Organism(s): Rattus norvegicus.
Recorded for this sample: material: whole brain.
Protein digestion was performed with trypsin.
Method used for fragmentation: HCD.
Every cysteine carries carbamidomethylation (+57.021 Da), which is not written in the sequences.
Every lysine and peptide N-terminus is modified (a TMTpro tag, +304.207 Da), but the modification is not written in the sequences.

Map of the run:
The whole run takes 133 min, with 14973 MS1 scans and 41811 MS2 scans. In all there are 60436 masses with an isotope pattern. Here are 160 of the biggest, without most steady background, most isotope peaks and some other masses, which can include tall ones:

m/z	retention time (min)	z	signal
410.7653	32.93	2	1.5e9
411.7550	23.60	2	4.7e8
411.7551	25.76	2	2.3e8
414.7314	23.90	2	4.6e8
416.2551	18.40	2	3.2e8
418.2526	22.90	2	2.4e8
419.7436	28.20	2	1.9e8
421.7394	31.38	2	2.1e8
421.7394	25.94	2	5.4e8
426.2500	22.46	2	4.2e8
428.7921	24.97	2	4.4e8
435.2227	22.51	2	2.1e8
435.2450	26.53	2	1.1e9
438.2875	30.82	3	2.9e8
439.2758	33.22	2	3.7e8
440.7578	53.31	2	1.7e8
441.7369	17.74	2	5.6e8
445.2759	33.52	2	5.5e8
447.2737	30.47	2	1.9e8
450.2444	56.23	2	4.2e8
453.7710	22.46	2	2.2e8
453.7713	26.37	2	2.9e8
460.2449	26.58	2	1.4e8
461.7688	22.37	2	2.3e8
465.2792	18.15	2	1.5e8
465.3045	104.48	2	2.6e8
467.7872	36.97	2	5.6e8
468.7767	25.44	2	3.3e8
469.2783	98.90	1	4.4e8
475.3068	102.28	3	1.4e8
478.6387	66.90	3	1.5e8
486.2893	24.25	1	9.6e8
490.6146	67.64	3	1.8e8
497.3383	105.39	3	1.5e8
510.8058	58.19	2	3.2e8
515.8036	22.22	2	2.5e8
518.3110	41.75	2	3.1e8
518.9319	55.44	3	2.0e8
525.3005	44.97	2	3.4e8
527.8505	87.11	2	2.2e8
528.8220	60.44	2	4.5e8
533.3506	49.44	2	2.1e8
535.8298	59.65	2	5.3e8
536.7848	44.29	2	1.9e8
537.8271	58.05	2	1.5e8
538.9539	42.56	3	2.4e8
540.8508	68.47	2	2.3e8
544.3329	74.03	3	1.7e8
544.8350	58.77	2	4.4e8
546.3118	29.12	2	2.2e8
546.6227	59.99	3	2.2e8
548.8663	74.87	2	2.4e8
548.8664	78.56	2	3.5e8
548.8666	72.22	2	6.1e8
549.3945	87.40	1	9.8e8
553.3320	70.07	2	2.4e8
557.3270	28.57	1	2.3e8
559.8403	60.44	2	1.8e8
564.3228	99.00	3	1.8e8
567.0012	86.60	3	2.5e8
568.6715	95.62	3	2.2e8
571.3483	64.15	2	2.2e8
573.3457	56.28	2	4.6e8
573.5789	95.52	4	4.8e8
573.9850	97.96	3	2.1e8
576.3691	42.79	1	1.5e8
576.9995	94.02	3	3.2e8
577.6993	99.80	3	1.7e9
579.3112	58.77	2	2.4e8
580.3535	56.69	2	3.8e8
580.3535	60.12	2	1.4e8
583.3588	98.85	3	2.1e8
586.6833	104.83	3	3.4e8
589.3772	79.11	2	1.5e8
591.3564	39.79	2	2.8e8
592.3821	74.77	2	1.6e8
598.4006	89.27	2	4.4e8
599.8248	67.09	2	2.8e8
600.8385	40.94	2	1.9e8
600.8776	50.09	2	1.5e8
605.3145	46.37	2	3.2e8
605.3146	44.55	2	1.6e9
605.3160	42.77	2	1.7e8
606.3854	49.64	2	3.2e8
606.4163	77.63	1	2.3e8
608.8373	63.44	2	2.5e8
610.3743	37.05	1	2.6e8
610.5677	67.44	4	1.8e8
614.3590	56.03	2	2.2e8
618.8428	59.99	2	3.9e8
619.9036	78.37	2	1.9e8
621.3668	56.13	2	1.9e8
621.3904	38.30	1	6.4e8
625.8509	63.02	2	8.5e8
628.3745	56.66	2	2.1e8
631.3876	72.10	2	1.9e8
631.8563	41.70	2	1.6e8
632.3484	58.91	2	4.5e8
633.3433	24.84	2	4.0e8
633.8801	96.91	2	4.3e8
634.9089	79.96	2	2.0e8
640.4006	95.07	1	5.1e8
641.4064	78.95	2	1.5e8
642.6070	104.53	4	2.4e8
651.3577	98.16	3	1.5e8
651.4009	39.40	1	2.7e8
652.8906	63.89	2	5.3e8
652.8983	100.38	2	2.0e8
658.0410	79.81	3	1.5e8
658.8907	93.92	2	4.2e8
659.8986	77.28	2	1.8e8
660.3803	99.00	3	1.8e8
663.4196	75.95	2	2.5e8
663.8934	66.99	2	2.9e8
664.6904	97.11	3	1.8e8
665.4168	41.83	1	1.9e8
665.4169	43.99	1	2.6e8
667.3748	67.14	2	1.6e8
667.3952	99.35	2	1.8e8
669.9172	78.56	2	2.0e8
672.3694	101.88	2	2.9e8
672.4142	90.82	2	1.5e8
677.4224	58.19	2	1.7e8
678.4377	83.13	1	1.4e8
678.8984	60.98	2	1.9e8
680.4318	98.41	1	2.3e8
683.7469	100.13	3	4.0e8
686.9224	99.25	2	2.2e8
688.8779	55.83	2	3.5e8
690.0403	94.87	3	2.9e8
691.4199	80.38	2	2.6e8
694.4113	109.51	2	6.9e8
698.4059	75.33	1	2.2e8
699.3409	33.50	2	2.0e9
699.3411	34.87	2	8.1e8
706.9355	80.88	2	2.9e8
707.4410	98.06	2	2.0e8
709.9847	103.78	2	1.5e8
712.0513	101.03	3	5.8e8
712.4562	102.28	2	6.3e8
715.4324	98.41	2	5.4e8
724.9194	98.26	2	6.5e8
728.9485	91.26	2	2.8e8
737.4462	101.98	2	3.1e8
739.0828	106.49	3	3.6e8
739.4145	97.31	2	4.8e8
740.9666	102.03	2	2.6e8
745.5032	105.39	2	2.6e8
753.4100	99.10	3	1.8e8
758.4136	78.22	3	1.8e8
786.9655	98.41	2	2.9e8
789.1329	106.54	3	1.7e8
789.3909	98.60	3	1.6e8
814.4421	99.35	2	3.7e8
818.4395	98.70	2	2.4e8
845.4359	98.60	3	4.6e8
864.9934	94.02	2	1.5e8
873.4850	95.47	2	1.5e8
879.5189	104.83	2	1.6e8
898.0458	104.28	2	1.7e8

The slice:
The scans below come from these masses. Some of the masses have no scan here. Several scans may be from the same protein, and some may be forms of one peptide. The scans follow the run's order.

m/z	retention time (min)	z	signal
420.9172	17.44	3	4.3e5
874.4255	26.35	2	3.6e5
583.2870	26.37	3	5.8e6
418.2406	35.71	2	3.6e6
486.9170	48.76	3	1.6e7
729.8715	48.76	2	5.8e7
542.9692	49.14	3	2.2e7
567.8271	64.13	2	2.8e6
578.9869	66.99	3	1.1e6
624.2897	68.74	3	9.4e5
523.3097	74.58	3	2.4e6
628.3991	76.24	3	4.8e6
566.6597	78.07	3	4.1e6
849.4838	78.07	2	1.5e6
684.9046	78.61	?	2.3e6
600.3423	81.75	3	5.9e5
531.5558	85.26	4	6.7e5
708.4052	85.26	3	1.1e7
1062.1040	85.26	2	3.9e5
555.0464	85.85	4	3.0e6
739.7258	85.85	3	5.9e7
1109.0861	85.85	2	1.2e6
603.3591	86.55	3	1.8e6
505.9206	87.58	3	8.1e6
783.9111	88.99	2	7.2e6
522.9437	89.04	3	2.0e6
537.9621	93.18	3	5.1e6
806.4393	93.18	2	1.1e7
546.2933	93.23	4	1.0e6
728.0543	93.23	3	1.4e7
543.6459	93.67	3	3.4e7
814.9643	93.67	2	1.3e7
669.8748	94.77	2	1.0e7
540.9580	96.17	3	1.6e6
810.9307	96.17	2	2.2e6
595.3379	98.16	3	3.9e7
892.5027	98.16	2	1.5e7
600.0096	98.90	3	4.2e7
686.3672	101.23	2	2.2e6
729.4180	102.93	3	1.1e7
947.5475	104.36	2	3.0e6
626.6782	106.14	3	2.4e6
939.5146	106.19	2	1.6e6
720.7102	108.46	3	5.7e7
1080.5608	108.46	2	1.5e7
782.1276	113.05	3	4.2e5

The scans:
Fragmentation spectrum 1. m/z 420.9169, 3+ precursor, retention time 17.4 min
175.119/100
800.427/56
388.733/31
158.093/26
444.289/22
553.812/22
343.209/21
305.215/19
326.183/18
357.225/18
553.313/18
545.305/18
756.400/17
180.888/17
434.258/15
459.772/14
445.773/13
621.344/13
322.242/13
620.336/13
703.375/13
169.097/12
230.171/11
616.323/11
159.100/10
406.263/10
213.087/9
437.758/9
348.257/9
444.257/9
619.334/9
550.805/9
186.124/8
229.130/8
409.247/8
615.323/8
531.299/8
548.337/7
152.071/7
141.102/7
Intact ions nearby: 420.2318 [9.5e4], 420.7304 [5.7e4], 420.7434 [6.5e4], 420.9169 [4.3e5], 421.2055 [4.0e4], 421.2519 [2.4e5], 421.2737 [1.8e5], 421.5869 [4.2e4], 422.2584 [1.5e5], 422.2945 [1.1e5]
Interpretation: RPGTTTPAR
Match confidence: very strong, 99%
Source protein: Alpha-tubulin N-acetyltransferase 1 (Atat1, Q6MG11)
Peak assignments: [(141.102, "internal-PA-CO"), (158.093, "y1-NH3"), (169.097, "internal-PA"), (175.119, "y1"), (229.130, "y2-NH3"), (305.215, "whole tag"), (326.183, "y3-NH3"), (343.209, "y3"), (409.247, "b5(2+)"), (444.257, "y4"), (459.772, "b6(2+)"), (545.305, "y5"), (703.375, "y7"), (800.427, "y8")]

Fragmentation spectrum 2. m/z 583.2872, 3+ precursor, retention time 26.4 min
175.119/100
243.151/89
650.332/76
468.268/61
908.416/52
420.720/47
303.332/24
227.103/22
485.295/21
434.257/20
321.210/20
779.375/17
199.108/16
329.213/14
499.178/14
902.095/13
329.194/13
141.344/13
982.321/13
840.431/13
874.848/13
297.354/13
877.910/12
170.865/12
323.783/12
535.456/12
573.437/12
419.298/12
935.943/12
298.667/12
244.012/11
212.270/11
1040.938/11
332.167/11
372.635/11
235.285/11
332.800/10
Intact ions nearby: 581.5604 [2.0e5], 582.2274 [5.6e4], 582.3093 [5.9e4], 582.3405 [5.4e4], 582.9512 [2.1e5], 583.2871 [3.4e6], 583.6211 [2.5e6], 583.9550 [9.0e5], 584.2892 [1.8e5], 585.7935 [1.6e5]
Interpretation: ETDEEPEEPGRR
Match confidence: very strong, 99%
Source protein: Beta-secretase 1 (Bace1, P56819)
Peak assignments: [(175.119, "y1"), (199.108, "internal-EP-CO"), (227.103, "internal-EP"), (243.151, "y4(2+)"), (298.667, "y5-H2O(2+)"), (420.720, "y7(2+)"), (434.257, "b1"), (468.268, "y4-NH3"), (485.295, "y4"), (650.332, "b3"), (779.375, "b4"), (840.431, "y7"), (908.416, "b5")]

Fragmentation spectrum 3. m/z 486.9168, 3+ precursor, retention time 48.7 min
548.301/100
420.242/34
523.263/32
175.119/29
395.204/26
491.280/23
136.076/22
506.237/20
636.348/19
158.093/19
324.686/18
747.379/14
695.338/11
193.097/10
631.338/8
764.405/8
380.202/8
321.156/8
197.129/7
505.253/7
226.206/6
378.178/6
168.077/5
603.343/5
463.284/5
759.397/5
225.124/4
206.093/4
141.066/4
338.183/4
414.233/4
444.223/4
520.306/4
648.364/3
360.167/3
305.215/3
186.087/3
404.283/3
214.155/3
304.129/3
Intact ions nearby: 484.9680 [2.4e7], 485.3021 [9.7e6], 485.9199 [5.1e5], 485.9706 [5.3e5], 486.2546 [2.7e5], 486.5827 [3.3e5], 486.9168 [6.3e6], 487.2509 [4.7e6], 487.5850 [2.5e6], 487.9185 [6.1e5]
Interpretation: DAGM(+15.99)QLQGYR
Match confidence: very strong, 99%
Source protein: Aspartate aminotransferase, mitochondrial (Got2, P00507)
Peak assignments: [(136.076, "Y immonium"), (158.093, "y1-NH3"), (175.119, "y1"), (186.087, "internal-QG"), (305.215, "whole tag"), (321.156, "y2-NH3"), (338.183, "y2"), (378.178, "y3-NH3"), (395.204, "y3"), (420.242, "b1"), (463.284, "a2"), (491.280, "b2"), (505.253, "y4-H2O"), (506.237, "y4-NH3"), (520.306, "a3"), (523.263, "y4"), (548.301, "b3"), (631.338, "b4-CH4SO"), (636.348, "y5"), (695.338, "b4"), (747.379, "y6-NH3"), (759.397, "b5-CH4SO"), (764.405, "y6")]

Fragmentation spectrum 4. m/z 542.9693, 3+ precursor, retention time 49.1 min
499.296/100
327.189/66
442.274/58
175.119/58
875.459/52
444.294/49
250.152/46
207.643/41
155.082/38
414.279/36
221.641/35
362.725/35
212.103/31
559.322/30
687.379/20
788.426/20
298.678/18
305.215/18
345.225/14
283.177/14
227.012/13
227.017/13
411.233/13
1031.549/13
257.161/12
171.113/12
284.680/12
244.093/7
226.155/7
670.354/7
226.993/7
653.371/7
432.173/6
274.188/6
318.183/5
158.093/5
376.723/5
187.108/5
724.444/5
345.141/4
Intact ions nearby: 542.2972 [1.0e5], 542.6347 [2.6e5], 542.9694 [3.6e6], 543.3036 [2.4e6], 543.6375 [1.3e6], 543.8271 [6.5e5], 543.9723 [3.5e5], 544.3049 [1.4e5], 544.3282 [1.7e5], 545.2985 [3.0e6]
Interpretation: HGPGVSTQDVAVR
Match confidence: very strong, 99%
Source protein: Neogenin (Neo1, P97603)
Peak assignments: [(155.082, "internal-GP"), (158.093, "y1-NH3"), (171.113, "internal-VA"), (175.119, "y1"), (187.108, "internal-VS"), (212.103, "internal-GPG"), (221.641, "b1(2+)"), (244.093, "internal-QD"), (250.152, "b2(2+)"), (257.161, "y2-NH3"), (274.188, "y2"), (298.678, "b3(2+)"), (305.215, "whole tag"), (318.183, "b4-H2O(2+)"), (327.189, "b4(2+)"), (345.141, "internal-TQD"), (345.225, "y3"), (376.723, "b5(2+)"), (411.233, "b6-H2O(2+)"), (414.279, "a1"), (432.173, "internal-STQD"), (442.274, "b1"), (444.294, "y4"), (499.296, "b2"), (559.322, "y5"), (653.371, "b4"), (670.354, "y6-NH3"), (687.379, "y6"), (788.426, "y7"), (875.459, "y8"), (1031.549, "y10")]

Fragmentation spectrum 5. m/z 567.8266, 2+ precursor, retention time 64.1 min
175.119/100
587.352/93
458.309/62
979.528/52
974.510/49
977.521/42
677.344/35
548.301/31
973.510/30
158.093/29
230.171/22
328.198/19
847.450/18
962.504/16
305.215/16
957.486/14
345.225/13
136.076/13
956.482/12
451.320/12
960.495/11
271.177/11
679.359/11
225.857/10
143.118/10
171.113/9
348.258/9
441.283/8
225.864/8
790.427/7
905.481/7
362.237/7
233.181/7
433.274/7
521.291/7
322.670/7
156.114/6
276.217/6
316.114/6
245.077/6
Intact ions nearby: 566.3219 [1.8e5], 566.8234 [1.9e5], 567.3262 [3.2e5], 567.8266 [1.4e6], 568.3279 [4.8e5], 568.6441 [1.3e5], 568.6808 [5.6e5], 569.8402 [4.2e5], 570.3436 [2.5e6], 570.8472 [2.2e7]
Interpretation: GADELGLR
Match confidence: very strong, 99%
Source protein: Anoctamin (Ano8, A0A8I6GCQ3)
Peak assignments: [(143.118, "internal-LG-CO"), (158.093, "y1-NH3"), (171.113, "internal-LG"), (175.119, "y1"), (245.077, "internal-DE"), (271.177, "y2-NH3"), (305.215, "whole tag"), (316.114, "internal-ADE"), (328.198, "y3-NH3"), (345.225, "y3"), (362.237, "b1"), (433.274, "b2"), (441.283, "y4-NH3"), (458.309, "y4"), (548.301, "b3"), (587.352, "y5"), (677.344, "b4"), (790.427, "b5"), (847.450, "b6")]

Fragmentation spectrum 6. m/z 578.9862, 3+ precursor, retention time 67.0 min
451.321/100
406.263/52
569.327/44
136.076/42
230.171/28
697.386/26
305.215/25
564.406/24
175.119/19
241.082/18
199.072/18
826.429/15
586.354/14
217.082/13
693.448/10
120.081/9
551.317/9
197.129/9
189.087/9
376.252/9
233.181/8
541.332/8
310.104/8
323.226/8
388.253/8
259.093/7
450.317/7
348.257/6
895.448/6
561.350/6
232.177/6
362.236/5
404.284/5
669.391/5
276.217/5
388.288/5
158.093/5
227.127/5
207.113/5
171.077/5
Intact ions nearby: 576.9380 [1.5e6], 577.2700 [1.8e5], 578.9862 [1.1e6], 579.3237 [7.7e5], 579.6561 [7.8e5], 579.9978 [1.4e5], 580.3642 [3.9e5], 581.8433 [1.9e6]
Interpretation: TYQESEEIK
Match confidence: very strong, 99%
Source protein: Ccdc186 (Ccdc186, A0ABZ3NNW6)
Peak assignments: [(136.076, "Y immonium"), (189.087, "internal-ES-CO"), (199.072, "internal-ES-H2O"), (217.082, "internal-ES"), (241.082, "internal-EE-H2O"), (259.093, "internal-EE"), (305.215, "whole tag"), (406.263, "b1"), (451.321, "y1"), (541.332, "a2"), (551.317, "b2-H2O"), (564.406, "y2"), (569.327, "b2"), (669.391, "a3"), (693.448, "y3"), (697.386, "b3"), (826.429, "b4"), (895.448, "b5-H2O")]

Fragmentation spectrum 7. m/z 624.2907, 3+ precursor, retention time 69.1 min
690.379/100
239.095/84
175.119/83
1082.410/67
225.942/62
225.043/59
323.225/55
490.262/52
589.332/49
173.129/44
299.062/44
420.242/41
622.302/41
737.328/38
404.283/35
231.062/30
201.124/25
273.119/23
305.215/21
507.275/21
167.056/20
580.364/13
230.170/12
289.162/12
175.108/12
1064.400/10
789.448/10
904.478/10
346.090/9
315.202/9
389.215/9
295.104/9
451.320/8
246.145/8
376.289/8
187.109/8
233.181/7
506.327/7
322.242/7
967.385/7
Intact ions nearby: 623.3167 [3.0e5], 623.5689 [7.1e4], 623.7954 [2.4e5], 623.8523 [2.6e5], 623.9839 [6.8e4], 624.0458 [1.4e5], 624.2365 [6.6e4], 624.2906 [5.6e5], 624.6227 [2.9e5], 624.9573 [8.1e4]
Interpretation: DSDDDDDVTVTVDR
Match confidence: very strong, 99%
Source protein: Syntaxin-1A (Stx1a, P32851)
Peak assignments: [(173.129, "internal-VT-CO"), (175.119, "y1"), (201.124, "internal-VT"), (231.062, "internal-DD"), (273.119, "y2-NH3"), (305.215, "whole tag"), (346.090, "internal-DDD"), (389.215, "y3"), (420.242, "b1"), (490.262, "y4"), (507.275, "b2"), (589.332, "y5"), (622.302, "b3"), (690.379, "y6"), (737.328, "b4"), (789.448, "y7"), (904.478, "y8"), (967.385, "b6"), (1064.400, "b7-H2O"), (1082.410, "b7")]

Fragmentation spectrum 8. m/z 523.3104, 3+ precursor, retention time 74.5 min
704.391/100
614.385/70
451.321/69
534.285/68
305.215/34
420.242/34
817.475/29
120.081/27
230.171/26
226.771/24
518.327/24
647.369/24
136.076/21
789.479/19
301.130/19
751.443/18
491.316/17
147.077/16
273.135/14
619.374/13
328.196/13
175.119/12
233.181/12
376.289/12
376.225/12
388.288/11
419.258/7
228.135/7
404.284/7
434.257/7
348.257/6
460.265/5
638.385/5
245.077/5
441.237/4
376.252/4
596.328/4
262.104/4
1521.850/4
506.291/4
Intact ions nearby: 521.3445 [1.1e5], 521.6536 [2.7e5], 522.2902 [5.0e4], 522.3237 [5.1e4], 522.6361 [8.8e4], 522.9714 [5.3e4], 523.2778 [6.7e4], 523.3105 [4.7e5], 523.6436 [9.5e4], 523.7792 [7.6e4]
Interpretation: DNLGIHYK
Match confidence: very strong, 99%
Source protein: A-kinase anchoring protein 9 (Akap9, A0A0G2K548)
Peak assignments: [(136.076, "Y immonium"), (228.135, "internal-NL"), (273.135, "internal-HY-CO"), (301.130, "internal-HY"), (305.215, "whole tag"), (376.225, "y3(2+)"), (420.242, "b1"), (451.321, "y1"), (506.291, "a2"), (534.285, "b2"), (614.385, "y2"), (619.374, "a3"), (647.369, "b3"), (704.391, "b4"), (751.443, "y3"), (789.479, "a5"), (817.475, "b5")]

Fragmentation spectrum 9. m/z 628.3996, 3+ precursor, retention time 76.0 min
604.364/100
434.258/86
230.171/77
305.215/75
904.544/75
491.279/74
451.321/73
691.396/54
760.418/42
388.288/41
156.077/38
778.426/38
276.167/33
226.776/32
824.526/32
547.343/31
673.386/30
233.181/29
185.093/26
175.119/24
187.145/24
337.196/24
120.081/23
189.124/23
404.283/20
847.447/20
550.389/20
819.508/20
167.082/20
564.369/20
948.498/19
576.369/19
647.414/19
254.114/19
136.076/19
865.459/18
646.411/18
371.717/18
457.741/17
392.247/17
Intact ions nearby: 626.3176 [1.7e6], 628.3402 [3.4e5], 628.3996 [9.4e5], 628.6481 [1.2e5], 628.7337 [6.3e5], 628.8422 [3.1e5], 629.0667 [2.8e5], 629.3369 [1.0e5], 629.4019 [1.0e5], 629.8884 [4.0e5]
Interpretation: ELKPEQVK
Match confidence: very strong, 98%
Source protein: Spastin (Spast, B2RYN7)
Peak assignments: [(305.215, "whole tag"), (434.258, "b1"), (451.321, "y1"), (547.343, "b2"), (550.389, "y2"), (904.544, "y5")]

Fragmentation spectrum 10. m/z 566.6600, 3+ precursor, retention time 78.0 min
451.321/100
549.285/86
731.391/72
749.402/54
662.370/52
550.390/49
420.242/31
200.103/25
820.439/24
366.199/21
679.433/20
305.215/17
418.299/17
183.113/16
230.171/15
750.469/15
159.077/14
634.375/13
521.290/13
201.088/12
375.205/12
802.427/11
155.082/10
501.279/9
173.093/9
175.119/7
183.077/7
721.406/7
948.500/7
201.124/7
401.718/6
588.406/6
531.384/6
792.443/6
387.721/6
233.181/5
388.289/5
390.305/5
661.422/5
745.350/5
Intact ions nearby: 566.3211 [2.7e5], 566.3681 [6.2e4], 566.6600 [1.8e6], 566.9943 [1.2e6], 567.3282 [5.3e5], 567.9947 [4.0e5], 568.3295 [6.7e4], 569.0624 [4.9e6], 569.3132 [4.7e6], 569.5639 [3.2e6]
Interpretation: DELSAQAEVK
Match confidence: very strong, 99%
Source protein: Spectrin beta chain, non-erythrocytic 2 (Sptbn2, Q9QWN8)
Peak assignments: [(159.077, "internal-SA"), (173.093, "internal-AE-CO"), (183.077, "internal-AE-H2O"), (183.113, "internal-LS-H2O"), (200.103, "internal-AQ"), (201.088, "internal-AE"), (201.124, "internal-LS"), (305.215, "whole tag"), (420.242, "b1"), (451.321, "y1"), (521.290, "a2"), (549.285, "b2"), (550.390, "y2"), (634.375, "a3"), (661.422, "y3-H2O"), (662.370, "b3"), (679.433, "y3"), (721.406, "a4"), (731.391, "b4-H2O"), (749.402, "b4"), (750.469, "y4"), (792.443, "a5"), (802.427, "b5-H2O"), (820.439, "b5"), (948.500, "b6")]

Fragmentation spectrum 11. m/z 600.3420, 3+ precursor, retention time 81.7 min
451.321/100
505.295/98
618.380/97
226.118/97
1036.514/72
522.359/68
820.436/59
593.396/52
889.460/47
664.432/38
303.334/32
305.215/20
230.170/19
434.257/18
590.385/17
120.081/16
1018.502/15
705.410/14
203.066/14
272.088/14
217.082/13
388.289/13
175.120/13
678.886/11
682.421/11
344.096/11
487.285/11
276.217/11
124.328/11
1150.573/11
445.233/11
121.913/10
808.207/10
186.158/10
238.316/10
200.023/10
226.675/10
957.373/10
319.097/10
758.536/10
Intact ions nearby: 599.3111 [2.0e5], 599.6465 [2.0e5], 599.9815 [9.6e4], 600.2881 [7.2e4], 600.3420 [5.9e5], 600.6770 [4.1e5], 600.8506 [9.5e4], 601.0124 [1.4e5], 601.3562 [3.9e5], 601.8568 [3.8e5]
Interpretation: EAISDSEVAAAK
Match confidence: very strong, 99%
Source protein: RCG34140 (rCG_34140, A6HI05)
Peak assignments: [(203.066, "internal-SD"), (217.082, "internal-SE"), (305.215, "whole tag"), (434.257, "b1"), (451.321, "y1"), (487.285, "b2-H2O"), (505.295, "b2"), (522.359, "y2"), (590.385, "a3"), (593.396, "y3"), (618.380, "b3"), (664.432, "y4"), (705.410, "b4"), (820.436, "b5"), (889.460, "b6-H2O"), (1018.502, "b7-H2O"), (1036.514, "b7")]

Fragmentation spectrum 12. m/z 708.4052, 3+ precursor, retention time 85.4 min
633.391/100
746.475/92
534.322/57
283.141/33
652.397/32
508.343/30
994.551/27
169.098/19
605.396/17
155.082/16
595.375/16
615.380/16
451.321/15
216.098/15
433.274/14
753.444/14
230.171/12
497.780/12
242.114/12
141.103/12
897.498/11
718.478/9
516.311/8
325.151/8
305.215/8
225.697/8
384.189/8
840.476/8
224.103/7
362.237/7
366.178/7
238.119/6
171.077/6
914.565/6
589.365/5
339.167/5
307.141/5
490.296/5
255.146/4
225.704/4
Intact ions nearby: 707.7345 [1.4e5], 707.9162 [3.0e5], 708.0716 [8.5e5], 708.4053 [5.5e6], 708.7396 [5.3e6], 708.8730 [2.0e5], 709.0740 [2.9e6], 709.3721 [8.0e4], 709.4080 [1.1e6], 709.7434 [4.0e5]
Interpretation: GATVLPANTPGSTGSGK
Match confidence: very strong, 99%
Source protein: Oxysterol-binding protein (Osbp, D4A9D8)
Peak assignments: [(141.103, "internal-PA-CO"), (155.082, "internal-PG"), (169.098, "internal-PA"), (216.098, "internal-NT"), (224.103, "internal-PGS-H2O"), (242.114, "internal-PGS"), (283.141, "internal-PAN"), (305.215, "whole tag"), (362.237, "b1"), (384.189, "internal-PANT"), (433.274, "b2"), (451.321, "y1"), (497.780, "y8(2+)"), (508.343, "y2"), (516.311, "b3-H2O"), (534.322, "b3"), (595.375, "y3"), (605.396, "a4"), (615.380, "b4-H2O"), (633.391, "b4"), (652.397, "y4"), (718.478, "a5"), (746.475, "b5"), (753.444, "y5"), (840.476, "y6"), (897.498, "y7"), (914.565, "b7"), (994.551, "y8")]

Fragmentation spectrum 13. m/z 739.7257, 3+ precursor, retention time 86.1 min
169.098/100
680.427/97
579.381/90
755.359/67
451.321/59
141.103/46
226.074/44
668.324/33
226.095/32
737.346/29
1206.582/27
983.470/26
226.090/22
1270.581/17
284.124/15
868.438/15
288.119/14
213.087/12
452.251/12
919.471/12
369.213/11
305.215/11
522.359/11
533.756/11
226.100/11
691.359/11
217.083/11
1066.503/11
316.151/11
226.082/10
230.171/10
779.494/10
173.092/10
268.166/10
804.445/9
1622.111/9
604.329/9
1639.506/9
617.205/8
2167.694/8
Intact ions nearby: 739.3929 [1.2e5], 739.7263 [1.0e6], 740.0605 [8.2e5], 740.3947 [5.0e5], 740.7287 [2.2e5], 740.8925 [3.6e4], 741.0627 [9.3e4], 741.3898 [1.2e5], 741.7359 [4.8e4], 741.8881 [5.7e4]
Interpretation: M(+15.99)SESLDTADPAVTGAK
Match confidence: very strong, 99%
Source protein: Ras-related protein Rab-3A (Rab3a, P63012)
Peak assignments: [(141.103, "internal-PA-CO"), (169.098, "internal-PA"), (173.092, "internal-TA"), (213.087, "internal-DP"), (217.083, "internal-SE"), (268.166, "internal-PAV"), (284.124, "internal-ADP"), (288.119, "internal-DTA"), (305.215, "whole tag"), (316.151, "internal-SLD"), (369.213, "internal-PAVT"), (451.321, "y1"), (452.251, "b1"), (522.359, "y2"), (579.381, "y3"), (604.329, "b3-CH4SO"), (668.324, "b3"), (680.427, "y4"), (691.359, "b4-CH4SO"), (737.346, "b4-H2O"), (755.359, "b4"), (779.494, "y5"), (804.445, "b5-CH4SO"), (868.438, "b5"), (919.471, "b6-CH4SO"), (983.470, "b6"), (1066.503, "b7-H2O"), (1206.582, "b9-CH4SO"), (1270.581, "b9")]

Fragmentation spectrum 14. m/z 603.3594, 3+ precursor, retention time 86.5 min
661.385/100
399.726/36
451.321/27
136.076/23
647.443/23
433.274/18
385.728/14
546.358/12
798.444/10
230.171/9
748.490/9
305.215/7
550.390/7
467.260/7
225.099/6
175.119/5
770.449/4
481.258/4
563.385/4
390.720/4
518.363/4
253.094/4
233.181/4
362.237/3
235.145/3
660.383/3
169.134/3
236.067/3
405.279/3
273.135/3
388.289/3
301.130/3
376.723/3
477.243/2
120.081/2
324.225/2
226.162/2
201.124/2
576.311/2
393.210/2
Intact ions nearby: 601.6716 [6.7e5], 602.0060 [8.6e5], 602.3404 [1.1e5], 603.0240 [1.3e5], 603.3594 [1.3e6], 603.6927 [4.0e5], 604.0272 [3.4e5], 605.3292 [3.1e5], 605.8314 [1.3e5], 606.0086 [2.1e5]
Interpretation: GAIDHYVTPVK
Match confidence: very strong, 99%
Source protein: Large ribosomal subunit protein uL16m (Mrpl16, Q5M818)
Peak assignments: [(136.076, "Y immonium"), (201.124, "internal-VT"), (225.099, "internal-DH-CO"), (226.162, "y1(2+)"), (253.094, "internal-DH"), (273.135, "internal-HY-CO"), (301.130, "internal-HY"), (305.215, "whole tag"), (324.225, "y3(2+)"), (362.237, "b1"), (390.720, "b5-H2O(2+)"), (399.726, "b5(2+)"), (405.279, "a2"), (433.274, "b2"), (451.321, "y1"), (481.258, "b6(2+)"), (518.363, "a3"), (546.358, "b3"), (550.390, "y2"), (647.443, "y3"), (661.385, "b4"), (748.490, "y4"), (770.449, "a5"), (798.444, "b5")]

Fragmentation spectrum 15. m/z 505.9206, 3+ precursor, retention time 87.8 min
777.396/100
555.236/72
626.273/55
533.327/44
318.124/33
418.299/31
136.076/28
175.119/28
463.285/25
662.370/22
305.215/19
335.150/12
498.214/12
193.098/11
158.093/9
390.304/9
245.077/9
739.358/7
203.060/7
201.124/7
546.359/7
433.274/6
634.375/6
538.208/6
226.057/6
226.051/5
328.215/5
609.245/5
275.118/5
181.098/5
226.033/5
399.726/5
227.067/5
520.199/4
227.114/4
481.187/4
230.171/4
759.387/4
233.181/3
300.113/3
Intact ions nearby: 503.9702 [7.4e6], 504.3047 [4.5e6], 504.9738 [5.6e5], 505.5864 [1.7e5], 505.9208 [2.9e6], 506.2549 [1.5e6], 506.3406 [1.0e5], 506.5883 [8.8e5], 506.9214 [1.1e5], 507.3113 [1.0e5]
Interpretation: LDEDLAGYCR
Match confidence: very strong, 99%
Source protein: 2',3'-cyclic-nucleotide 3'-phosphodiesterase (Cnp, P13233)
Peak assignments: [(136.076, "Y immonium"), (158.093, "y1-NH3"), (175.119, "y1"), (227.067, "internal-DE-H2O"), (245.077, "internal-DE"), (305.215, "whole tag"), (318.124, "y2-NH3"), (335.150, "y2"), (390.304, "a1"), (418.299, "b1"), (481.187, "y3-NH3"), (498.214, "y3"), (533.327, "b2"), (538.208, "y4-NH3"), (555.236, "y4"), (609.245, "y5-NH3"), (626.273, "y5"), (634.375, "a3"), (662.370, "b3"), (739.358, "y6"), (759.387, "b4-H2O"), (777.396, "b4")]

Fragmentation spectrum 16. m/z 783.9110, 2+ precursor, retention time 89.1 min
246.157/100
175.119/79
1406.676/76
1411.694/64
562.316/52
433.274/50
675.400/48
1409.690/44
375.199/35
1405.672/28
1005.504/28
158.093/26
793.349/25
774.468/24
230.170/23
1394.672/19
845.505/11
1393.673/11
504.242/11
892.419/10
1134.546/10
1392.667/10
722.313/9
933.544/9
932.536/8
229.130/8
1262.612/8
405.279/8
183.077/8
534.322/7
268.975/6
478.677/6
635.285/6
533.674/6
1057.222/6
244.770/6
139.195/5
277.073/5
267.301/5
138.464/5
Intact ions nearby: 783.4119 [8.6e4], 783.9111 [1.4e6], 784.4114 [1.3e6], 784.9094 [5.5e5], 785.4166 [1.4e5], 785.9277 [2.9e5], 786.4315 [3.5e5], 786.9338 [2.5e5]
Interpretation: QELVASMEEAR
Match confidence: very strong, 99%
Source protein: Plectin (Plec, P30427)
Peak assignments: [(158.093, "y1-NH3"), (175.119, "y1"), (229.130, "y2-NH3"), (246.157, "y2"), (375.199, "y3"), (405.279, "a1"), (433.274, "b1"), (504.242, "y4"), (534.322, "a2"), (562.316, "b2"), (635.285, "y5"), (675.400, "b3"), (722.313, "y6"), (774.468, "b4"), (793.349, "y7"), (845.505, "b5"), (892.419, "y8"), (932.536, "b6"), (933.544, "b6 M+1"), (1005.504, "y9"), (1134.546, "y10")]

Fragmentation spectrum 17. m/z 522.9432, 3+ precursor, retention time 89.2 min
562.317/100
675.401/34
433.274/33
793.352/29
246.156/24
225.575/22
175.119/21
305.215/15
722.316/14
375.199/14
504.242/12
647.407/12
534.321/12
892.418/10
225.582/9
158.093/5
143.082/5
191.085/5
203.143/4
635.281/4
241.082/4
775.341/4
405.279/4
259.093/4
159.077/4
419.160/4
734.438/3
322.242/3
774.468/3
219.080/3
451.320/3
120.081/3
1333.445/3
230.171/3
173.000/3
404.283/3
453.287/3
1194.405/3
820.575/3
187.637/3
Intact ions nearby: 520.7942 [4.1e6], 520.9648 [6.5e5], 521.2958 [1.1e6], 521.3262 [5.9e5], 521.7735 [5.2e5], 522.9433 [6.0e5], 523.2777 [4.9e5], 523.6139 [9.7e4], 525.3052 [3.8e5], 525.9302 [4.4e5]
Same neutral mass as scan 16, at another charge and at about the same time. Recurring here: scan 16's y1, y2, y3, y4, y5, y6, y7 and y8.
Interpretation: QELVASMEEAR
Match confidence: very strong, 99%
Source protein: Plectin (Plec, P30427)
Peak assignments: [(158.093, "y1-NH3"), (159.077, "internal-AS"), (175.119, "y1"), (191.085, "internal-SM-CO"), (219.080, "internal-SM"), (241.082, "internal-EE-H2O"), (246.156, "y2"), (259.093, "internal-EE"), (305.215, "whole tag"), (375.199, "y3"), (405.279, "a1"), (419.160, "internal-ASME"), (433.274, "b1"), (504.242, "y4"), (534.321, "a2"), (562.317, "b2"), (635.281, "y5"), (647.407, "a3"), (675.401, "b3"), (722.316, "y6"), (774.468, "b4"), (775.341, "y7-H2O"), (793.352, "y7"), (892.418, "y8")]

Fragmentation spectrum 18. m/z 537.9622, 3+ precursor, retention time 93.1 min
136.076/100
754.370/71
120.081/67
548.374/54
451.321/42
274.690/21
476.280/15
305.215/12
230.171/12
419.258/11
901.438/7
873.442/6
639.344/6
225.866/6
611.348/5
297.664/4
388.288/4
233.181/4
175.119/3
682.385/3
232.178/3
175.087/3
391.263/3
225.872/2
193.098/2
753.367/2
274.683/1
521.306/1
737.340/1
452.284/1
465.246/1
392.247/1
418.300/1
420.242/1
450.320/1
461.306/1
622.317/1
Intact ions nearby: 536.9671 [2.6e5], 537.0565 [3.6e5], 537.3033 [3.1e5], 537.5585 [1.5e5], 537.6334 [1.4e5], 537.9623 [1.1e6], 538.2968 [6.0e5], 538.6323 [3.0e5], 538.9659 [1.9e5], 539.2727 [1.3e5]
Interpretation: NGYDFYPK
Match confidence: very strong, 99%
Source protein: Tripeptidyl-peptidase 2 (Tpp2, Q64560)
Peak assignments: [(120.081, "F immonium"), (136.076, "Y immonium"), (274.690, "y2(2+)"), (305.215, "whole tag"), (391.263, "a1"), (419.258, "b1"), (451.321, "y1"), (476.280, "b2"), (548.374, "y2"), (611.348, "a3"), (622.317, "b3-NH3"), (639.344, "b3"), (737.340, "b4-NH3"), (754.370, "b4"), (873.442, "a5"), (901.438, "b5")]

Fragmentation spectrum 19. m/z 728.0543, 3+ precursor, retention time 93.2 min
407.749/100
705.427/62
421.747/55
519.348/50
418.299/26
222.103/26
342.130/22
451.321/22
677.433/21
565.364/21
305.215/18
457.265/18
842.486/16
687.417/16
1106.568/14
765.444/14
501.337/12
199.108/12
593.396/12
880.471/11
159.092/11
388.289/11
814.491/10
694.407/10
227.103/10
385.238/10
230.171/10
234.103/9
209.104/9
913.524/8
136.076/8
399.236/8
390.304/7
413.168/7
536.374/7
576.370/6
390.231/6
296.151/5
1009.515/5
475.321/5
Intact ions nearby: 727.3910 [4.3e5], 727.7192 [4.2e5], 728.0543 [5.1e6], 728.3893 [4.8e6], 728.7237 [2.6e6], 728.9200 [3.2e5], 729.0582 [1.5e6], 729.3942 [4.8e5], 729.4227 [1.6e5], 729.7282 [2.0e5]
Interpretation: LTWHAYPEDAENK
Match confidence: very strong, 99%
Source protein: Cbx5 protein (Cbx5, B2RYU7)
Peak assignments: [(136.076, "Y immonium"), (159.092, "W immonium"), (199.108, "internal-PE-CO"), (209.104, "internal-HA"), (227.103, "internal-PE"), (305.215, "whole tag"), (342.130, "internal-PED"), (390.304, "a1"), (413.168, "internal-PEDA"), (418.299, "b1"), (421.747, "b4(2+)"), (451.321, "y1"), (457.265, "b5(2+)"), (501.337, "b2-H2O"), (519.348, "b2"), (565.364, "y2"), (677.433, "a3"), (687.417, "b3-H2O"), (694.407, "y3"), (705.427, "b3"), (765.444, "y4"), (814.491, "a4"), (842.486, "b4"), (880.471, "y5"), (913.524, "b5"), (1009.515, "y6"), (1106.568, "y7")]

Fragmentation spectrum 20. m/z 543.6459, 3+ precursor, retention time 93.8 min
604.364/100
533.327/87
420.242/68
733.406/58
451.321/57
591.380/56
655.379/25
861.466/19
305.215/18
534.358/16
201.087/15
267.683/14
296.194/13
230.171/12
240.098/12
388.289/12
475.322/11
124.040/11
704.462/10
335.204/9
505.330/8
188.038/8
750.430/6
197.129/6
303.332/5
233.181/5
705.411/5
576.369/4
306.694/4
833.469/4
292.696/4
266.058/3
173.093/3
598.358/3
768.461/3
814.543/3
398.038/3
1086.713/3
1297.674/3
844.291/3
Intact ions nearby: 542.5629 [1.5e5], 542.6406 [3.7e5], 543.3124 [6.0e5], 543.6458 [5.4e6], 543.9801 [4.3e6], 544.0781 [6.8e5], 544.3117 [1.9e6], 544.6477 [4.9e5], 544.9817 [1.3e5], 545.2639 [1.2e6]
Interpretation: DIAEQLGM(+15.99)K
Match confidence: very strong, 99%
Source protein: NADH dehydrogenase [ubiquinone] 1 alpha subcomplex subunit 10, mitochondrial (Ndufa10, Q561S0)
Peak assignments: [(173.093, "internal-AE-CO"), (201.087, "internal-AE"), (305.215, "whole tag"), (420.242, "b1"), (451.321, "y1"), (505.330, "a2"), (533.327, "b2"), (534.358, "y2-CH4SO"), (576.369, "a3"), (591.380, "y3-CH4SO"), (598.358, "y2"), (604.364, "b3"), (655.379, "y3"), (704.462, "y4-CH4SO"), (705.411, "a4"), (733.406, "b4"), (768.461, "y4"), (833.469, "a5"), (861.466, "b5")]

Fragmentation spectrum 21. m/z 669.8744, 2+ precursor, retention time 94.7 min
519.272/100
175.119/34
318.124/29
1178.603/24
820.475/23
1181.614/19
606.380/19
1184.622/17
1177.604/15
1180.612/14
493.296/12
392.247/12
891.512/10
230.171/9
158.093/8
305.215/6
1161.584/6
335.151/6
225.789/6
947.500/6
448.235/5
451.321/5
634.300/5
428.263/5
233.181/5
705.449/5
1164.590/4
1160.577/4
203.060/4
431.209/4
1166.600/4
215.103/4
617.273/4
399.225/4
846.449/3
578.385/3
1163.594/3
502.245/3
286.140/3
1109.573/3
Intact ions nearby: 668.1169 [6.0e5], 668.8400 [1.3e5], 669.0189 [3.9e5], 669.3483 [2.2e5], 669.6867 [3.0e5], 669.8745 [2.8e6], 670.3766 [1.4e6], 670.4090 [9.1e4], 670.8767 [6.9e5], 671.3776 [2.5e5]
Interpretation: STLVDALCR
Match confidence: very strong, 99%
Source protein: Tripeptidyl-peptidase 2 (Tpp2, Q64560)
Peak assignments: [(158.093, "y1-NH3"), (175.119, "y1"), (215.103, "internal-VD"), (286.140, "internal-VDA"), (305.215, "whole tag"), (318.124, "y2-NH3"), (335.151, "y2"), (392.247, "b1"), (399.225, "internal-LVDA"), (431.209, "y3-NH3"), (448.235, "y3"), (493.296, "b2"), (502.245, "y4-NH3"), (519.272, "y4"), (578.385, "a3"), (606.380, "b3"), (617.273, "y5-NH3"), (634.300, "y5"), (705.449, "b4"), (820.475, "b5"), (846.449, "y7"), (891.512, "b6"), (947.500, "y8")]

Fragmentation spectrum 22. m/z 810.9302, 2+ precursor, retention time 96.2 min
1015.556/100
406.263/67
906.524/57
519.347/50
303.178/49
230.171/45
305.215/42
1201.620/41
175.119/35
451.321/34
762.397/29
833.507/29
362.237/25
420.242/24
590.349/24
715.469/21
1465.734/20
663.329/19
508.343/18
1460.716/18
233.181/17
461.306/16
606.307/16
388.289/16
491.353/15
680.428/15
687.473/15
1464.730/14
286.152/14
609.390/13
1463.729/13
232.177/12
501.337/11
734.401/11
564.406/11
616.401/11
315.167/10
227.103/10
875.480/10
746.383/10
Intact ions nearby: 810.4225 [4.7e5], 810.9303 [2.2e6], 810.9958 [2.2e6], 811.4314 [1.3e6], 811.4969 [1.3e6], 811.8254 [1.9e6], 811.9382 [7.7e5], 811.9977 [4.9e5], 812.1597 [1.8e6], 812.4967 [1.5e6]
Interpretation: DADGVLNSLEQR
Match confidence: very strong, 99%
Source protein: A-kinase anchoring protein 9 (Akap9, A0A0G2K548)
Peak assignments: [(175.119, "y1"), (286.152, "y2-NH3"), (303.178, "y2"), (305.215, "whole tag"), (315.167, "internal-LNS"), (420.242, "b1"), (606.307, "b3"), (663.329, "b4"), (734.401, "a5"), (746.383, "y6"), (762.397, "b5"), (875.480, "b6"), (1015.556, "y9"), (1201.620, "y11")]

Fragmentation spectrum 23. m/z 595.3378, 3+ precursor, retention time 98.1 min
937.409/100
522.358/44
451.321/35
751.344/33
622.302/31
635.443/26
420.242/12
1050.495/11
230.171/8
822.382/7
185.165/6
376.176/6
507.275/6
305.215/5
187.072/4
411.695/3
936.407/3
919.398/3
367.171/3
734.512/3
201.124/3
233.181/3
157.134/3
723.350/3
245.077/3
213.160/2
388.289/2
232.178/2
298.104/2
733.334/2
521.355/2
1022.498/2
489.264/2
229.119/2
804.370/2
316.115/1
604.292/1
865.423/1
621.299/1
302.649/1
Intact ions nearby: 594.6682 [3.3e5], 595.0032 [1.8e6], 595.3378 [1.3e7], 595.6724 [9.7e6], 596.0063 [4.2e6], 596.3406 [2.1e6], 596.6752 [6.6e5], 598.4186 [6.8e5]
Interpretation: DSDEADLVLAK
Match confidence: very strong, 99%
Source protein: a variant or close relative of Cbx5 protein (Cbx5, B2RYU7)
Peak assignments: [(185.165, "internal-LV-CO"), (187.072, "internal-AD"), (201.124, "internal-DL-CO"), (213.160, "internal-LV"), (229.119, "internal-DL"), (245.077, "internal-DE"), (298.104, "internal-DEA-H2O"), (305.215, "whole tag"), (316.115, "internal-DEA"), (420.242, "b1"), (451.321, "y1"), (489.264, "b2-H2O"), (507.275, "b2"), (522.358, "y2"), (604.292, "b3-H2O"), (622.302, "b3"), (635.443, "y3"), (723.350, "a4"), (733.334, "b4-H2O"), (734.512, "y4"), (751.344, "b4"), (804.370, "b5-H2O"), (822.382, "b5"), (919.398, "b6-H2O"), (937.409, "b6"), (1022.498, "a7"), (1050.495, "b7")]

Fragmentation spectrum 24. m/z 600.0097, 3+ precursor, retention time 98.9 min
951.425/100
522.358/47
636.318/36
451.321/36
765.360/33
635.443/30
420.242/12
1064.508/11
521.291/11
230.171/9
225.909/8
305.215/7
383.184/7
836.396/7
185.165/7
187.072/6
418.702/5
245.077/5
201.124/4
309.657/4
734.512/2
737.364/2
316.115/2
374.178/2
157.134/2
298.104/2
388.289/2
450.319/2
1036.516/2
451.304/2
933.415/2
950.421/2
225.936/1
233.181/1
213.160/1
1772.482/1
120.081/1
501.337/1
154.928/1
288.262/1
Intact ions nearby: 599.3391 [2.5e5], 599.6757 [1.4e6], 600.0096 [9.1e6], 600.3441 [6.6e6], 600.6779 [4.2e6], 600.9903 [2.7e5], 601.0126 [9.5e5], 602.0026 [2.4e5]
Interpretation: DTDEADLVLAK
Match confidence: very strong, 99%
Source protein: Cbx5 protein (Cbx5, B2RYU7)
Peak assignments: [(185.165, "internal-LV-CO"), (187.072, "internal-AD"), (213.160, "internal-LV"), (245.077, "internal-DE"), (298.104, "internal-DEA-H2O"), (305.215, "whole tag"), (316.115, "internal-DEA"), (420.242, "b1"), (451.321, "y1"), (521.291, "b2"), (522.358, "y2"), (635.443, "y3"), (636.318, "b3"), (734.512, "y4"), (737.364, "a4"), (765.360, "b4"), (836.396, "b5"), (933.415, "b6-H2O"), (951.425, "b6"), (1036.516, "a7"), (1064.508, "b7")]

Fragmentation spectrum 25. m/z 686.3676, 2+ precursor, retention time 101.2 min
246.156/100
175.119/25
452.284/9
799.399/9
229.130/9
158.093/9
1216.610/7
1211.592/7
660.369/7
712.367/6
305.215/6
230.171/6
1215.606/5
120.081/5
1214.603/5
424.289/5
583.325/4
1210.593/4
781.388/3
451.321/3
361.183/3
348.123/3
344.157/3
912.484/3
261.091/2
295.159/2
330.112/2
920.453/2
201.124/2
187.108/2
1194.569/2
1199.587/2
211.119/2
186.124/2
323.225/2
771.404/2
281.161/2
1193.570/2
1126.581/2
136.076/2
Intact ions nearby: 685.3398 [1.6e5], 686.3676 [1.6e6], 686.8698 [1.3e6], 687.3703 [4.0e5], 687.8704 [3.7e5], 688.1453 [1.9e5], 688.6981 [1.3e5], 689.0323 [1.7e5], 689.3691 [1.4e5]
Interpretation: ATNAYSVDAR
Match confidence: weak, 60%
Source protein: Dispatched RND transporter family member 1 (Disp1, A0ABK0LKD4), if the peptide is right
Peak assignments: [(136.076, "Y immonium"), (158.093, "y1-NH3"), (175.119, "y1"), (187.108, "internal-SV"), (229.130, "y2-NH3"), (246.156, "y2"), (305.215, "whole tag"), (344.157, "y3-NH3"), (361.183, "y3"), (781.388, "y7"), (912.484, "b6"), (1126.581, "b8")]

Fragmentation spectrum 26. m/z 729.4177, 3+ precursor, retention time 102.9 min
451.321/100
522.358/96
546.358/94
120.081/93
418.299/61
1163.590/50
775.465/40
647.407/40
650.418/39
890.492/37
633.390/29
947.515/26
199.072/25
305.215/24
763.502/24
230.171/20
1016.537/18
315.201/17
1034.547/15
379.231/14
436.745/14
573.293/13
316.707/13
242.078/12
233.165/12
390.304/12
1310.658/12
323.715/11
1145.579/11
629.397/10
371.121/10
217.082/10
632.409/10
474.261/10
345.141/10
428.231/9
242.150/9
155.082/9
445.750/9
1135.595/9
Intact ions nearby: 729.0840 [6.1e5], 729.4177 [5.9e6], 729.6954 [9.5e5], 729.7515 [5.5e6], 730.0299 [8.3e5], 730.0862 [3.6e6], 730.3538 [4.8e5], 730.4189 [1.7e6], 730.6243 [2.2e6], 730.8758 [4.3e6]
Interpretation: LQTQDGSEFLLQAK
Match confidence: very strong, 99%
Source protein: Spectrin, beta, non-erythrocytic 4 (Sptbn4, A0A0G2K677)
Peak assignments: [(120.081, "F immonium"), (199.072, "internal-SE-H2O"), (217.082, "internal-SE"), (242.150, "internal-LQ"), (305.215, "whole tag"), (345.141, "internal-TQD"), (390.304, "a1"), (418.299, "b1"), (451.321, "y1"), (522.358, "y2"), (546.358, "b2"), (629.397, "b3-H2O"), (632.409, "y3-H2O"), (633.390, "y3-NH3"), (647.407, "b3"), (650.418, "y3"), (763.502, "y4"), (775.465, "b4"), (890.492, "b5"), (947.515, "b6"), (1016.537, "b7-H2O"), (1034.547, "b7"), (1135.595, "a8"), (1145.579, "b8-H2O"), (1163.590, "b8"), (1310.658, "b9")]

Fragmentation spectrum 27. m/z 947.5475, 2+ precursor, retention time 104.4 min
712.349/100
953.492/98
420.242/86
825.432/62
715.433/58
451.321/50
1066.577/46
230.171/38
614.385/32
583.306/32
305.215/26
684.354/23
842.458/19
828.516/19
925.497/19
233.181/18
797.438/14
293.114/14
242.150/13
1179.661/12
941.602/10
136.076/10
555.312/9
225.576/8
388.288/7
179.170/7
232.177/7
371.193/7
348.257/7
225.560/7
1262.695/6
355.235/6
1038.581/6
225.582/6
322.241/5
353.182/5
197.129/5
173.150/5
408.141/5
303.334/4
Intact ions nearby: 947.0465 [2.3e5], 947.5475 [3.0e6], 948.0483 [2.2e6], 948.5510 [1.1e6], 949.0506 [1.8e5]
Interpretation: DYELQLITYK
Match confidence: very strong, 99%
Source protein: Plectin (Plec, P30427)
Peak assignments: [(136.076, "Y immonium"), (242.150, "internal-LQ"), (293.114, "internal-YE"), (305.215, "whole tag"), (353.182, "internal-ELQ-H2O"), (355.235, "internal-LQL"), (371.193, "internal-ELQ"), (420.242, "b1"), (451.321, "y1"), (555.312, "a2"), (583.306, "b2"), (614.385, "y2"), (684.354, "a3"), (712.349, "b3"), (715.433, "y3"), (797.438, "a4"), (825.432, "b4"), (828.516, "y4"), (925.497, "a5"), (941.602, "y5"), (953.492, "b5"), (1038.581, "a6"), (1066.577, "b6"), (1179.661, "b7"), (1262.695, "b8-H2O")]

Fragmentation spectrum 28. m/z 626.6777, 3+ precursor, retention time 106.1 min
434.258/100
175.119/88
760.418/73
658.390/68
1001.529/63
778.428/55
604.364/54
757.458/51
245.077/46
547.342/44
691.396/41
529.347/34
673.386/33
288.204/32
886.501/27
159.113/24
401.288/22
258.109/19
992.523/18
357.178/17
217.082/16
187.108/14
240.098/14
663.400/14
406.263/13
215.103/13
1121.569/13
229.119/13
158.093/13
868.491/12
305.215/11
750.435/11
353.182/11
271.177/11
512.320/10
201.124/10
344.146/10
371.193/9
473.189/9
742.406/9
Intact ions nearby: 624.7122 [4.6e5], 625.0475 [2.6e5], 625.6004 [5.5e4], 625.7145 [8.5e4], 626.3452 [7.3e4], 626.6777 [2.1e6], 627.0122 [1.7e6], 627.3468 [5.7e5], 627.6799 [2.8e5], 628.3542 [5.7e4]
Interpretation: ELGSSVDEVEQLIR
Match confidence: very strong, 99%
Source protein: Spectrin, beta, non-erythrocytic 4 (Sptbn4, A0A0G2K677)
Peak assignments: [(158.093, "y1-NH3"), (159.113, "internal-SV-CO"), (175.119, "y1"), (187.108, "internal-SV"), (201.124, "internal-EV-CO"), (215.103, "internal-VD"), (217.082, "internal-DE-CO"), (229.119, "internal-EV"), (240.098, "internal-EQ-H2O"), (245.077, "internal-DE"), (258.109, "internal-EQ"), (271.177, "y2-NH3"), (288.204, "y2"), (305.215, "whole tag"), (344.146, "internal-VDE"), (353.182, "internal-EQL-H2O"), (357.178, "internal-VEQ"), (371.193, "internal-EQL"), (401.288, "y3"), (406.263, "a1"), (434.258, "b1"), (473.189, "internal-DEVE"), (512.320, "y4-NH3"), (529.347, "y4"), (547.342, "b2"), (604.364, "b3"), (658.390, "y5"), (663.400, "a4"), (673.386, "b4-H2O"), (691.396, "b4"), (750.435, "a5"), (757.458, "y6"), (760.418, "b5-H2O"), (778.428, "b5"), (868.491, "y7-H2O"), (886.501, "y7"), (992.523, "b7"), (1001.529, "y8"), (1121.569, "b8")]

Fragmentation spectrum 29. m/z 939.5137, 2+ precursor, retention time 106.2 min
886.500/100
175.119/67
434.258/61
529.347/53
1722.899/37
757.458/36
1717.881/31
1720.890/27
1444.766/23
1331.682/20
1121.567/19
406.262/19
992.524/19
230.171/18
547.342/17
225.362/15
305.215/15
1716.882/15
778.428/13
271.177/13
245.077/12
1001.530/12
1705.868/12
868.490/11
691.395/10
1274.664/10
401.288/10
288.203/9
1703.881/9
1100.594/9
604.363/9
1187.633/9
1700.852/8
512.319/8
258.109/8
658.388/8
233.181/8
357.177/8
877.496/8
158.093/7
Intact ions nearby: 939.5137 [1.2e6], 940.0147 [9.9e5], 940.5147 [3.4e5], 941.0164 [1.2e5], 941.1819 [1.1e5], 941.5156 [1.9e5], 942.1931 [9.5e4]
Same neutral mass as scan 28, in a different charge state and at about the same time. Shared peaks include that scan's y1, y2, y3, y4, y5, y6, y7 and y8.
Interpretation: ELGSSVDEVEQLIR
Match confidence: very strong, 99%
Source protein: Spectrin, beta, non-erythrocytic 4 (Sptbn4, A0A0G2K677)
Peak assignments: [(158.093, "y1-NH3"), (175.119, "y1"), (245.077, "internal-DE"), (258.109, "internal-EQ"), (271.177, "y2-NH3"), (288.203, "y2"), (305.215, "whole tag"), (357.177, "internal-VEQ"), (401.288, "y3"), (406.262, "a1"), (434.258, "b1"), (512.319, "y4-NH3"), (529.347, "y4"), (547.342, "b2"), (604.363, "b3"), (658.388, "y5"), (691.395, "b4"), (757.458, "y6"), (778.428, "b5"), (868.490, "y7-H2O"), (877.496, "b6"), (886.500, "y7"), (992.524, "b7"), (1001.530, "y8"), (1100.594, "y9"), (1121.567, "b8"), (1187.633, "y10"), (1274.664, "y11"), (1331.682, "y12"), (1444.766, "y13")]

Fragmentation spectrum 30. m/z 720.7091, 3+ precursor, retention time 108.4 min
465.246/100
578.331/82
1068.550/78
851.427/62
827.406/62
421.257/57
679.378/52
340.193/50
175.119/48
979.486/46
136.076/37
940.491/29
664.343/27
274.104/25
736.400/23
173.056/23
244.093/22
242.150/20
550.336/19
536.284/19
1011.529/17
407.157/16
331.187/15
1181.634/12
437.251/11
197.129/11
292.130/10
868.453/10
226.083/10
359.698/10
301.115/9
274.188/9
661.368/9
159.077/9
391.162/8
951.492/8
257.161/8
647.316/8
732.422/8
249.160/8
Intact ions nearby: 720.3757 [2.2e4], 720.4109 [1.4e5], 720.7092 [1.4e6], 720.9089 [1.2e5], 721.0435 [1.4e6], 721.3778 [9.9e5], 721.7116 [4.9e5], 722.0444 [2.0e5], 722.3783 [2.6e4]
Interpretation: CITGDQLGALYQDFVR
Match confidence: very strong, 99%
Source protein: Gamma-enolase (Eno2, P07323)
Peak assignments: [(136.076, "Y immonium"), (159.077, "internal-TG"), (173.056, "internal-GD"), (175.119, "y1"), (242.150, "internal-QL"), (244.093, "internal-DQ"), (257.161, "y2-NH3"), (274.104, "internal-TGD"), (274.188, "y2"), (292.130, "internal-YQ"), (301.115, "internal-GDQ"), (391.162, "internal-QDF"), (407.157, "internal-YQD"), (421.257, "y3"), (437.251, "a1"), (465.246, "b1"), (536.284, "y4"), (550.336, "a2"), (578.331, "b2"), (647.316, "y5-NH3"), (661.368, "b3-H2O"), (664.343, "y5"), (679.378, "b3"), (736.400, "b4"), (827.406, "y6"), (851.427, "b5"), (940.491, "y7"), (951.492, "a6"), (979.486, "b6"), (1011.529, "y8"), (1068.550, "y9"), (1181.634, "y10")]

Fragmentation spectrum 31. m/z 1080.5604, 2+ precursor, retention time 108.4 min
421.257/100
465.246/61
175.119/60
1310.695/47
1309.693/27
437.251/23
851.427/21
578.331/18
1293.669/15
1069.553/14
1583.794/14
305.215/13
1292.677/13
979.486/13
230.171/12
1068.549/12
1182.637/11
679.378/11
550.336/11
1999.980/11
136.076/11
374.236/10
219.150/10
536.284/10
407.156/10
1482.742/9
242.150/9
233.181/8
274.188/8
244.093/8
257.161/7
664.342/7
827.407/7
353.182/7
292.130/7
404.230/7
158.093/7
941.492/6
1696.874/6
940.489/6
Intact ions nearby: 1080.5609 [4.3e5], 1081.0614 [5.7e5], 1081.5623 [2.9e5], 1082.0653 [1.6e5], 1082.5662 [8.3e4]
Same neutral mass as scan 30, at another charge and at about the same time. Shared peaks include scan 30's y1, y2, y3, y4, y5, y6, y7 and y9.
Interpretation: CITGDQLGALYQDFVR
Match confidence: very strong, 99%
Source protein: Gamma-enolase (Eno2, P07323)
Peak assignments: [(136.076, "Y immonium"), (158.093, "y1-NH3"), (175.119, "y1"), (242.150, "internal-QL"), (244.093, "internal-DQ"), (257.161, "y2-NH3"), (274.188, "y2"), (292.130, "internal-YQ"), (305.215, "whole tag"), (404.230, "y3-NH3"), (407.156, "internal-YQD"), (421.257, "y3"), (437.251, "a1"), (465.246, "b1"), (536.284, "y4"), (550.336, "a2"), (578.331, "b2"), (664.342, "y5"), (679.378, "b3"), (827.407, "y6"), (851.427, "b5"), (940.489, "y7"), (941.492, "y7 M+1"), (979.486, "b6"), (1068.549, "y9"), (1069.553, "y9 M+1"), (1292.677, "y11-NH3"), (1293.669, "y11-NH3 M+1"), (1309.693, "y11")]

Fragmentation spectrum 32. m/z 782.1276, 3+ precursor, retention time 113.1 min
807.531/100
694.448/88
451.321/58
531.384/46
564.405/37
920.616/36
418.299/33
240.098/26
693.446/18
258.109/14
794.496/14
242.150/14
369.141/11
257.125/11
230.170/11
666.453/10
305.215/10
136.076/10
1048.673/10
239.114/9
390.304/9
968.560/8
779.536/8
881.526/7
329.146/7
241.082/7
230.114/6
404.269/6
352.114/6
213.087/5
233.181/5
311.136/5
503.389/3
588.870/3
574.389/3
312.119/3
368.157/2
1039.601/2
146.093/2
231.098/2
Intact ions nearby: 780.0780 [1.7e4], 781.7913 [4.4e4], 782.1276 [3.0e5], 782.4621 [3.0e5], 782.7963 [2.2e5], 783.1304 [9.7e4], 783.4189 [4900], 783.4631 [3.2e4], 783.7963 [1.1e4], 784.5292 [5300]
Interpretation: LLYLLQQEASSTELK
Match confidence: very strong, 99%
Source protein: Armadillo repeat-containing protein 8 (Armc8, F1M943)
Peak assignments: [(136.076, "Y immonium"), (213.087, "internal-TE-H2O"), (230.114, "internal-QE-CO"), (231.098, "internal-TE"), (240.098, "internal-QE-H2O"), (242.150, "internal-LQ"), (257.125, "internal-QQ"), (258.109, "internal-QE"), (305.215, "whole tag"), (311.136, "internal-QEA-H2O"), (329.146, "internal-QEA"), (390.304, "a1"), (418.299, "b1"), (451.321, "y1"), (503.389, "a2"), (531.384, "b2"), (564.405, "y2"), (666.453, "a3"), (693.446, "y3"), (694.448, "b3"), (779.536, "a4"), (794.496, "y4"), (807.531, "b4"), (881.526, "y5"), (920.616, "b5"), (968.560, "y6"), (1039.601, "y7"), (1048.673, "b6")]

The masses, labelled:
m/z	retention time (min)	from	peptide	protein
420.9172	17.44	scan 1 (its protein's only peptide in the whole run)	RPGTTTPAR	Atat1 (rests on one peptide)
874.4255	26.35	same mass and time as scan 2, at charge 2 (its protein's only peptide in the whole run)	ETDEEPEEPGRR	Bace1 (rests on one peptide)
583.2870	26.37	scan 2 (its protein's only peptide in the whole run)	ETDEEPEEPGRR	Bace1 (rests on one peptide)
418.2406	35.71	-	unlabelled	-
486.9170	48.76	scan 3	DAGM(+15.99)QLQGYR	Got2
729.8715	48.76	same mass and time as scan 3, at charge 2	DAGM(+15.99)QLQGYR	Got2
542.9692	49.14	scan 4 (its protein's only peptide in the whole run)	HGPGVSTQDVAVR	Neo1 (rests on one peptide)
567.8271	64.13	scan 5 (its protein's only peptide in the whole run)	GADELGLR	Ano8 (rests on one peptide)
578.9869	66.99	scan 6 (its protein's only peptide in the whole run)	TYQESEEIK	Ccdc186 (rests on one peptide)
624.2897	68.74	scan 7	DSDDDDDVTVTVDR	Stx1a
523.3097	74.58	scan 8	DNLGIHYK	Akap9
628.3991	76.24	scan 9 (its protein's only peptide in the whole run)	ELKPEQVK	Spast (rests on one peptide)
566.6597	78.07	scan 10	DELSAQAEVK	Sptbn2
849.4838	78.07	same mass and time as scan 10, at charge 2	DELSAQAEVK	Sptbn2
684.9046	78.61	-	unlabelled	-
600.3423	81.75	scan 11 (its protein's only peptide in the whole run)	EAISDSEVAAAK	RCG34140 (A6HI05) (rests on one peptide)
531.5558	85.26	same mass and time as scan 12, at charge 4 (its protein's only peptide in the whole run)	GATVLPANTPGSTGSGK	Osbp (rests on one peptide)
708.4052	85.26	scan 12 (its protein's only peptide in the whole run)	GATVLPANTPGSTGSGK	Osbp (rests on one peptide)
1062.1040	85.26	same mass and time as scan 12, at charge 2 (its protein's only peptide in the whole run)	GATVLPANTPGSTGSGK	Osbp (rests on one peptide)
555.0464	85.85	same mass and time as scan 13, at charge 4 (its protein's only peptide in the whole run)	M(+15.99)SESLDTADPAVTGAK	Rab3a (rests on one peptide)
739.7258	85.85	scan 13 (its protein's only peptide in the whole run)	M(+15.99)SESLDTADPAVTGAK	Rab3a (rests on one peptide)
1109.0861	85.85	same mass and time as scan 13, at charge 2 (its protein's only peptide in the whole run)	M(+15.99)SESLDTADPAVTGAK	Rab3a (rests on one peptide)
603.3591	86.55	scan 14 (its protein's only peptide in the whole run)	GAIDHYVTPVK	Mrpl16 (rests on one peptide)
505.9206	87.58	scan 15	LDEDLAGYCR	Cnp
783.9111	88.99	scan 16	QELVASMEEAR	Plec
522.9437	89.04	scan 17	QELVASMEEAR	Plec
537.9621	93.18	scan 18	NGYDFYPK	Tpp2
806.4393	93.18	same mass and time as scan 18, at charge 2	NGYDFYPK	Tpp2
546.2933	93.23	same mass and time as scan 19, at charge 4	LTWHAYPEDAENK	Cbx5
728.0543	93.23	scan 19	LTWHAYPEDAENK	Cbx5
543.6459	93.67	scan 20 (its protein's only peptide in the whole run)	DIAEQLGM(+15.99)K	Ndufa10 (rests on one peptide)
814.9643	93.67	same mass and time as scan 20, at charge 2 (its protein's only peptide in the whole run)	DIAEQLGM(+15.99)K	Ndufa10 (rests on one peptide)
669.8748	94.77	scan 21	STLVDALCR	Tpp2
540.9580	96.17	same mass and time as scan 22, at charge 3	DADGVLNSLEQR	Akap9
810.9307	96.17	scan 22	DADGVLNSLEQR	Akap9
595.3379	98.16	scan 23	DSDEADLVLAK	a variant or close relative of Cbx5
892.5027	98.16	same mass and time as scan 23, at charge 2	DSDEADLVLAK	a variant or close relative of Cbx5
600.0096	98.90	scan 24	DTDEADLVLAK	Cbx5
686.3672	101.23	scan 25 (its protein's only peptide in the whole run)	ATNAYSVDAR (uncertain)	Disp1, if the peptide is right (rests on one peptide)
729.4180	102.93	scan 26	LQTQDGSEFLLQAK	Sptbn4
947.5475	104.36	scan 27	DYELQLITYK	Plec
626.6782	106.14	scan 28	ELGSSVDEVEQLIR	Sptbn4
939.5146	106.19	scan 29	ELGSSVDEVEQLIR	Sptbn4
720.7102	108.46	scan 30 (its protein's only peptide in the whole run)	CITGDQLGALYQDFVR	Eno2 (rests on one peptide)
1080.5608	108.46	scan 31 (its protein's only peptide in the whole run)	CITGDQLGALYQDFVR	Eno2 (rests on one peptide)
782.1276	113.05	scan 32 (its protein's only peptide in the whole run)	LLYLLQQEASSTELK	Armc8 (rests on one peptide)

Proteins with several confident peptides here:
- Scans 8 and 22: 2 peptides of A-kinase anchoring protein 9 (Akap9, A0A0G2K548). These scans cover residues 637-644 and 2999-3010 of its 3847 residues.
- Scans 16, 17 and 27: 2 peptides of Plectin (Plec, P30427). These scans cover residues 1421-1430 and 2686-2696 of its 4687 residues.
- Scans 18 and 21: 2 peptides of Tripeptidyl-peptidase 2 (Tpp2, Q64560). These scans cover residues 116-123 and 1118-1126 of its 1249 residues.
- Scans 19, 23 and 24: 3 peptides of Cbx5 protein (Cbx5, B2RYU7) or of its close relatives.
- Scans 26, 28 and 29: 2 peptides of Spectrin, beta, non-erythrocytic 4 (Sptbn4, A0A0G2K677). These scans cover residues 2119-2132 and 2542-2555 of its 2609 residues.